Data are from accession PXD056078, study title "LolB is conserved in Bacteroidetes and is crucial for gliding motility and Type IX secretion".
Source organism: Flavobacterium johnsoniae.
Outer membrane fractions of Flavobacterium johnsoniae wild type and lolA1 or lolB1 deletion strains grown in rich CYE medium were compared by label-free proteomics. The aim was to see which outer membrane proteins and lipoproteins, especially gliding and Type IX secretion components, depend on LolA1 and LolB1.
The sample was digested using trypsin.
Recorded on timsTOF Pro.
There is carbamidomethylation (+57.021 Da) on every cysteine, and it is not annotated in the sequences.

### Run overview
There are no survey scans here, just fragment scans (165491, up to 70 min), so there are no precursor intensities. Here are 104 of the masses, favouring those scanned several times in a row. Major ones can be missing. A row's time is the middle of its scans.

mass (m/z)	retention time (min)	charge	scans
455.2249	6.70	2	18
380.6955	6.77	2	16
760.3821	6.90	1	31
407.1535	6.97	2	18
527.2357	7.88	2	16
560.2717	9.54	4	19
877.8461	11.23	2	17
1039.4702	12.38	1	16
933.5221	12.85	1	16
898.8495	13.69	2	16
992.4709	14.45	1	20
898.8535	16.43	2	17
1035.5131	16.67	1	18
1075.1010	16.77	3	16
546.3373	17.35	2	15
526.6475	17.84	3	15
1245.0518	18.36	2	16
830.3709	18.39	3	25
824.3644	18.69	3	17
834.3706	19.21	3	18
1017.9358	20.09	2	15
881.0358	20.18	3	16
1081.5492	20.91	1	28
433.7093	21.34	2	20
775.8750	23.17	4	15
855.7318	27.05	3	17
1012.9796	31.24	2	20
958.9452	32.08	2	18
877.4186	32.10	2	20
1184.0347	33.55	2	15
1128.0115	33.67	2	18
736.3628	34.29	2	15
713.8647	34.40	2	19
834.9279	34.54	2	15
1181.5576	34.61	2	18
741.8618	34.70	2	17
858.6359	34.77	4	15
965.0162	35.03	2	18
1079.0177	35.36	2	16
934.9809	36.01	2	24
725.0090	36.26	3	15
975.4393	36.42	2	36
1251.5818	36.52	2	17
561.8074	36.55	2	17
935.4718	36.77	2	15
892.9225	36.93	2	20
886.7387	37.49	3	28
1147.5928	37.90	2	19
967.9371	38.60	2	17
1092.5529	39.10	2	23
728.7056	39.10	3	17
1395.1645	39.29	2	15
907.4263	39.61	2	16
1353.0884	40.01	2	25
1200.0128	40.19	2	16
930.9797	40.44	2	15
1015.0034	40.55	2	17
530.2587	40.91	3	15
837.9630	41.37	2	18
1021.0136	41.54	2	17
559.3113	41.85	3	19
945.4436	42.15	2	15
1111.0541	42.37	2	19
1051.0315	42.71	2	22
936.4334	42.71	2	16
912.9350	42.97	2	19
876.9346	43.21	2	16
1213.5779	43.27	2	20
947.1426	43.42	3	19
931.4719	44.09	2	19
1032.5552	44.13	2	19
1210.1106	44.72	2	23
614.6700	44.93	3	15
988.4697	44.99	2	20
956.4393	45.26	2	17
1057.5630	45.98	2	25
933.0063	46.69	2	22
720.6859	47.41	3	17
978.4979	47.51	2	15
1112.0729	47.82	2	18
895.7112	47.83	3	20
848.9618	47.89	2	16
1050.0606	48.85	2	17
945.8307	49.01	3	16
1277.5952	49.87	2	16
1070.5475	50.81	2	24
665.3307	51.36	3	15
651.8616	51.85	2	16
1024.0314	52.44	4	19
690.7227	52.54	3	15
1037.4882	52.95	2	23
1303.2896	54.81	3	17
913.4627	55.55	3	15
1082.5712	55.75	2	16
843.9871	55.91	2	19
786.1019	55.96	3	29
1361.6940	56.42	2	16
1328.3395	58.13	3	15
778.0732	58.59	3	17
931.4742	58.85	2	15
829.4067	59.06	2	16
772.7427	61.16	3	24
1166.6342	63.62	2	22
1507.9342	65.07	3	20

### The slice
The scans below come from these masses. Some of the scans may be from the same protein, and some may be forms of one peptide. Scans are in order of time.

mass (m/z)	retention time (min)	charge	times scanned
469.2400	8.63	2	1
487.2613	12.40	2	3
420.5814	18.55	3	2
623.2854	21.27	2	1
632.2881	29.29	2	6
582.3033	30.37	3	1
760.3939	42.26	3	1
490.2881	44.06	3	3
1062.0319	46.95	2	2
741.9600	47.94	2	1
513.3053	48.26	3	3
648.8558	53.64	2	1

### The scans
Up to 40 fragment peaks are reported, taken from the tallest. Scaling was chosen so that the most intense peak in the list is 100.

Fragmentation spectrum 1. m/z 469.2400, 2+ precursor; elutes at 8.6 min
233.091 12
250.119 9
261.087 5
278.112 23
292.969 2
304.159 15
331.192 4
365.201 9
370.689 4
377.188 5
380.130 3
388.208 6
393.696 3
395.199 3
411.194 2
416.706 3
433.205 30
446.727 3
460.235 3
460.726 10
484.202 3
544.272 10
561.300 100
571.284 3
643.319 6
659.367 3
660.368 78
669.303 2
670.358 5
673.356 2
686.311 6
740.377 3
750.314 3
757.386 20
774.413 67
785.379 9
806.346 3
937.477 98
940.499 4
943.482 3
What each peak is: a2 = 250.119 | b2-17 = 261.087 | b2 = 278.112 | y2 = 304.159 | b3 = 377.188 | y3 = 433.205 | prec-18^2 = 460.235 | prec-17^2 = 460.726 | y4-17 = 544.272 | y4 = 561.300 | y5 = 660.368 | y6-17 = 757.386 | y6 = 774.413 | prec = 937.477
Leading candidate: YNVKEER (99%)

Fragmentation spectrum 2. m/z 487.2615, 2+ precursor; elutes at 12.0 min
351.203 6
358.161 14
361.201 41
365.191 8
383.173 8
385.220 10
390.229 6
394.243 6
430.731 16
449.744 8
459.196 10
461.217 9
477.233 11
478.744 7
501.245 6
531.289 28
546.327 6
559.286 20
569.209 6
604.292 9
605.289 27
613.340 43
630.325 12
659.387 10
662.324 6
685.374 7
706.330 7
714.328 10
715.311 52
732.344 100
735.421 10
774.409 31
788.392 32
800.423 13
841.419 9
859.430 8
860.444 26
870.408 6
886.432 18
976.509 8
What each peak is: y5-17^2 = 358.161 | y2 = 361.201 | int(KQQ) = 385.220 | y6^2 = 430.731 | y3-17 = 459.196 | prec-17^2 = 478.744 | y4 = 604.292 | b5 = 613.340 | y5-18 = 714.328 | y5-17 = 715.311 | y5 = 732.344 | y6 = 860.444
Leading candidate: LKQQDWR (98%)

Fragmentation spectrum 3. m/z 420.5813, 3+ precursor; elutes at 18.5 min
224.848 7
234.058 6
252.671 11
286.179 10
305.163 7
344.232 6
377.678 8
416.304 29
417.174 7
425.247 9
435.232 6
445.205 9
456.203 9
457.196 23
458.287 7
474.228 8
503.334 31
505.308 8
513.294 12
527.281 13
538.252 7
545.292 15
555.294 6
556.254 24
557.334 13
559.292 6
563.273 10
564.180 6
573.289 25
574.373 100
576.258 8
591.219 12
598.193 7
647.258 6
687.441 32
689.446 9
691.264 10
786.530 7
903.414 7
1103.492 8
What each peak is: y6^2 = 344.232 | y3 = 416.304 | b4-18 = 456.203 | b4-17 = 457.196 | y8^2 = 458.287 | b4 = 474.228 | y4 = 503.334 | b5-17 = 556.254 | y5-17 = 557.334 | b5 = 573.289 | y5 = 574.373 | y6 = 687.441 | y7 = 786.530
Leading candidate: KTDEVIASLKR (99%)

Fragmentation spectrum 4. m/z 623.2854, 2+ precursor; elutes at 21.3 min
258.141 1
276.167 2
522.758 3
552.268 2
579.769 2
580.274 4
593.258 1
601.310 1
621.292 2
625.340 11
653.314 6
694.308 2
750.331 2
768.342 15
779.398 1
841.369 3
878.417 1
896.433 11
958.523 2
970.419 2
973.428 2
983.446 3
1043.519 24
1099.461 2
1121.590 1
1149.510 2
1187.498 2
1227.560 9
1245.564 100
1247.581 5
What each peak is: y2-18 = 258.141 | y4 = 552.268 | y9^2 = 579.769 | b5 = 593.258 | y5 = 653.314 | b6 = 694.308 | y6-18 = 750.331 | y6 = 768.342 | b7 = 841.369 | y7-18 = 878.417 | y7 = 896.433 | b8 = 970.419 | y8 = 1043.519 | b9 = 1099.461 | prec = 1245.564
Leading candidate: SDFKDTFEEK (99%)

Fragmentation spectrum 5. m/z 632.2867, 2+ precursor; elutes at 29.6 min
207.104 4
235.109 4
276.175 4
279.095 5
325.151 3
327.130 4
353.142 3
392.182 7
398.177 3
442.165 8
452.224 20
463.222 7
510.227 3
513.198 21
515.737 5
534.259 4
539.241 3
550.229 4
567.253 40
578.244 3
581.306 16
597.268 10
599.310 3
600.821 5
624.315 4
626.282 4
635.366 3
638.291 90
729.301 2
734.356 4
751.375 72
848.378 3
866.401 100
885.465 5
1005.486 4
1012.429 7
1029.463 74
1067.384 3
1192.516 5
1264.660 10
What each peak is: b2 = 235.109 | int(YDL) = 392.182 | y3 = 452.224 | int(YDLA) = 463.222 | b4 = 513.198 | y4-17 = 550.229 | y4 = 567.253 | b5 = 626.282 | y5 = 638.291 | y6 = 751.375 | y7 = 866.401 | y8-17 = 1012.429 | y8 = 1029.463
Leading candidate: AYYDLADYNR (99%)

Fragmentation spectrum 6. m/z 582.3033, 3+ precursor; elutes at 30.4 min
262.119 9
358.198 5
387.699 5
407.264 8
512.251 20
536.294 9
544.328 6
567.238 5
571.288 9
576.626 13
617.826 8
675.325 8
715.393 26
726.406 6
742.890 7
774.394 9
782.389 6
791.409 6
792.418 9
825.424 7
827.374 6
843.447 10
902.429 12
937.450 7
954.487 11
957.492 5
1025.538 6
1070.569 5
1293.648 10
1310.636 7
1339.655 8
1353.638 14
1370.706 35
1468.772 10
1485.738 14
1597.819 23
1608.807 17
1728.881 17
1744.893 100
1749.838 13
What each peak is: b2 = 262.119 | y6^2 = 358.198 | b6^2 = 387.699 | y3 = 407.264 | y4 = 544.328 | prec-17^3 = 576.626 | b5 = 675.325 | y6 = 715.393 | b6 = 774.394 | y7 = 843.447 | y8-17 = 954.487 | y9 = 1070.569 | y11 = 1370.706 | y13 = 1597.819 | prec = 1744.893
Leading candidate: FNIHYVQQGNHFLK (99%)

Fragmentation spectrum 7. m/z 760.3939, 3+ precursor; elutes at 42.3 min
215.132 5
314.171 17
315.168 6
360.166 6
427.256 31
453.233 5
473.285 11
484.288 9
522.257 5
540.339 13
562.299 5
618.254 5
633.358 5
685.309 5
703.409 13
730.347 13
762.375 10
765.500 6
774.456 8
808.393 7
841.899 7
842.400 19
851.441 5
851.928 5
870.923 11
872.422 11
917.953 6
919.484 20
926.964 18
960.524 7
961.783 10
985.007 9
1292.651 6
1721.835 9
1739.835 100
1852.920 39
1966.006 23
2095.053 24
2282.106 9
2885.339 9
What each peak is: b3 = 314.171 | b4 = 427.256 | b5 = 540.339 | y9^2 = 562.299 | y6 = 703.409 | y16-18^2 = 917.953 | y16^2 = 926.964 | y8 = 960.524 | y15-18 = 1721.835 | y15 = 1739.835 | y16 = 1852.920 | y17 = 1966.006 | y18 = 2095.053
Leading candidate: ALELIGTNTNEYWAAESLKR (90%)

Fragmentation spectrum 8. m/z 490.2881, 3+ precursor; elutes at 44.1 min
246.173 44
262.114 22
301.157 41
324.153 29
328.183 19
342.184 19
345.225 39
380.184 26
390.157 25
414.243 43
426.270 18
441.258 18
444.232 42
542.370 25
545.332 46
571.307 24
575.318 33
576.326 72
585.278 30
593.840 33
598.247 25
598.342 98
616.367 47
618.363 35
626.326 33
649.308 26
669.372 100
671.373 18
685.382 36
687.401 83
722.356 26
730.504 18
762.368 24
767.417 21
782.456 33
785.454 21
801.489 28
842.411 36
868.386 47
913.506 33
What each peak is: y5 = 545.332 | b5 = 598.342 | y6 = 616.367 | b6 = 669.372 | y7 = 687.401 | b7 = 782.456
Leading candidate: AIHYLALAAIADVK (90%)

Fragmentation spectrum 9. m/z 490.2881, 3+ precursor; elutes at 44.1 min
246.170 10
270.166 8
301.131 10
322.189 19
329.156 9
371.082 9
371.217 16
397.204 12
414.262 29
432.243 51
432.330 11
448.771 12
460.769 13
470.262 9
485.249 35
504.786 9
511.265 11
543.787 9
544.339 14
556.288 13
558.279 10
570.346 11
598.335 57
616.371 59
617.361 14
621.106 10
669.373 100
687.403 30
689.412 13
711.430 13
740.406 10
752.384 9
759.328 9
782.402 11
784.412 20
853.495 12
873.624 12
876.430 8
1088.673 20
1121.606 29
The same precursor as scan 8 and at about the same time. The peaks in common include scan 8's b5, b6, y6 and y7.
What each peak is: int(HY) = 301.131 | b3 = 322.189 | y4 = 432.243 | b4 = 485.249 | b5 = 598.335 | y6 = 616.371 | b6 = 669.373 | y7 = 687.403 | b8 = 853.495
Leading candidate: AIHYLALAAIADVK (99%)

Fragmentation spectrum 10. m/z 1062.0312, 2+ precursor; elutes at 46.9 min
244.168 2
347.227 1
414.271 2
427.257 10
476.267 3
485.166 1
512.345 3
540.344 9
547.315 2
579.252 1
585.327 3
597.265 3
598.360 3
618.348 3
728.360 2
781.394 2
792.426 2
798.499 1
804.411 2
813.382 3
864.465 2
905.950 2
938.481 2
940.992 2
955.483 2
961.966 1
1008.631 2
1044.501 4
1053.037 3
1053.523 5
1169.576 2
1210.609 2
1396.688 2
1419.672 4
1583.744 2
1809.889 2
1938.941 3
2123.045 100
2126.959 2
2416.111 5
Relative to scan 7, this peptide measures about 156.11 Da lighter. The peaks in common include that scan's b4 and b5. Moved by the same mass: that scan's y8 to 804.411 (y7 here), y15 to 1583.744 (y14 here), y17 to 1809.889 (y16 here), y18 to 1938.941 (y17 here).
What each peak is: y3 = 347.227 | b4 = 427.257 | y4 = 476.267 | a5 = 512.345 | b5 = 540.344 | y5 = 547.315 | y6 = 618.348 | y7 = 804.411 | prec-18^2 = 1053.037 | prec-17^2 = 1053.523 | y14 = 1583.744 | y16 = 1809.889 | y17 = 1938.941
Leading candidate: ALELIGTNTNEYWAAESLK (99%)
Probably co-isolated: ENGGGSIINISSMASQYGIPK [z=2] - y2 = 244.168 | y4 = 414.271 | b8 = 728.360 | y7 = 792.426 | b10 = 955.483

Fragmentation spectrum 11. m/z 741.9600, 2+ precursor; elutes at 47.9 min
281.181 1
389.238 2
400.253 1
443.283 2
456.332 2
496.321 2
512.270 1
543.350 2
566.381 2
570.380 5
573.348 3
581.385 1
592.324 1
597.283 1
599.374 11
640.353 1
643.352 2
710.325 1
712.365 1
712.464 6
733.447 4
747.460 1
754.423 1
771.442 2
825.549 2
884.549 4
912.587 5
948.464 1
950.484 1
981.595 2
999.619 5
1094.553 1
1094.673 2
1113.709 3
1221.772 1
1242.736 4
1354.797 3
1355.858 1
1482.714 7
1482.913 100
What each peak is: y3 = 389.238 | y5 = 599.374 | y6 = 712.464 | prec-17^2 = 733.447 | b7-17 = 754.423 | y7 = 825.549 | b8 = 884.549 | y8 = 912.587 | b9 = 981.595 | y9 = 999.619 | b10 = 1094.673 | y12 = 1354.797 | prec = 1482.913
Leading candidate: KIEISSILPIIEK (99%)

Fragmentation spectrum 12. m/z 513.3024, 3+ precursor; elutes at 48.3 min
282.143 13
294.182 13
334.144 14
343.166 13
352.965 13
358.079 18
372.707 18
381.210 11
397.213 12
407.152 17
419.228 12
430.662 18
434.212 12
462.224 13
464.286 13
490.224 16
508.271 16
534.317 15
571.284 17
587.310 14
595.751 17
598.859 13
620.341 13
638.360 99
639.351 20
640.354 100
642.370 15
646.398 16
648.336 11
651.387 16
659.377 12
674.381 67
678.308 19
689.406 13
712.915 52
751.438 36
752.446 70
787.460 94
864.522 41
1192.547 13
What each peak is: y2 = 294.182 | y4 = 464.286 | y6-18 = 620.341 | y6 = 638.360 | y12-17^2 = 640.354 | a6 = 646.398 | b6 = 674.381 | y13^2 = 712.915 | y7 = 751.438 | b7 = 787.460 | y8 = 864.522
Leading candidate: IKEGFVLLSSGLFK (90%)

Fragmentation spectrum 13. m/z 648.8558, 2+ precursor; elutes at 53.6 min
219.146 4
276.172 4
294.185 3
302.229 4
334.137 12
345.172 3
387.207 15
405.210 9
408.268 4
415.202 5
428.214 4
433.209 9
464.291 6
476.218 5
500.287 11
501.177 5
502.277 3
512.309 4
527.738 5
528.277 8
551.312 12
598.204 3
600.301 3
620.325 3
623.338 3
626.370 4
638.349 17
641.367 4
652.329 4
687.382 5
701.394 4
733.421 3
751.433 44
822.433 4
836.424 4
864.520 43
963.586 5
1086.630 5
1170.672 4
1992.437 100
Compared with scan 12, this peptide measures about 241.19 Da lighter. The peaks in common include scan 12's y2, y4, y6, y7 and y8.
What each peak is: y2-18 = 276.172 | y2 = 294.185 | b3 = 334.137 | a4 = 405.210 | b4-18 = 415.202 | b4 = 433.209 | y4 = 464.291 | b5-18 = 528.277 | y5 = 551.312 | y6 = 638.349 | b6-18 = 641.367 | y7-18 = 733.421 | y7 = 751.433 | y8 = 864.520 | y9 = 963.586
Leading candidate: EGFVLLSSGLFK (90%)

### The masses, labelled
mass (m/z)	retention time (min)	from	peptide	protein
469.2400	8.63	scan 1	YNVKEER	DUF6377 domain-containing protein (A0A1J7BMT9)
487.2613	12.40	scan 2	LKQQDWR	DUF6377 domain-containing protein (A0A1J7BMT9)
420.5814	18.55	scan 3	KTDEVIASLKR	DUF6377 domain-containing protein (A0A1J7BMT9)
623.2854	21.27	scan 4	SDFKDTFEEK	DUF6377 domain-containing protein (A0A1J7BMT9)
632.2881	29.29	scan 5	AYYDLADYNR	DUF6377 domain-containing protein (A0A1J7BMT9)
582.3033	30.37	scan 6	FNIHYVQQGNHFLK	DUF6377 domain-containing protein (A0A1J7BMT9)
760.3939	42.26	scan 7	ALELIGTNTNEYWAAESLKR	DUF6377 domain-containing protein (A0A1J7BMT9)
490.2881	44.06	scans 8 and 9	AIHYLALAAIADVK	DUF6377 domain-containing protein (A0A1J7BMT9)
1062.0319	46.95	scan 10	ALELIGTNTNEYWAAESLK	DUF6377 domain-containing protein (A0A1J7BMT9)
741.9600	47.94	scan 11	KIEISSILPIIEK	DUF6377 domain-containing protein (A0A1J7BMT9)
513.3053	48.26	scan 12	IKEGFVLLSSGLFK	DUF6377 domain-containing protein (A0A1J7BMT9)
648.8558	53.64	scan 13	EGFVLLSSGLFK	DUF6377 domain-containing protein (A0A1J7BMT9)

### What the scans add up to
- Scans 1, 2, 3, 4, 5, 6, 7, 8, 9, 10, 11, 12 and 13: 12 peptides of DUF6377 domain-containing protein (BKM63_21200, A0A1J7BMT9). These scans cover residues 109-122, 151-160, 164-177, 179-205, 245-258, 303-315, 417-434 and 516-525 of its 532 residues.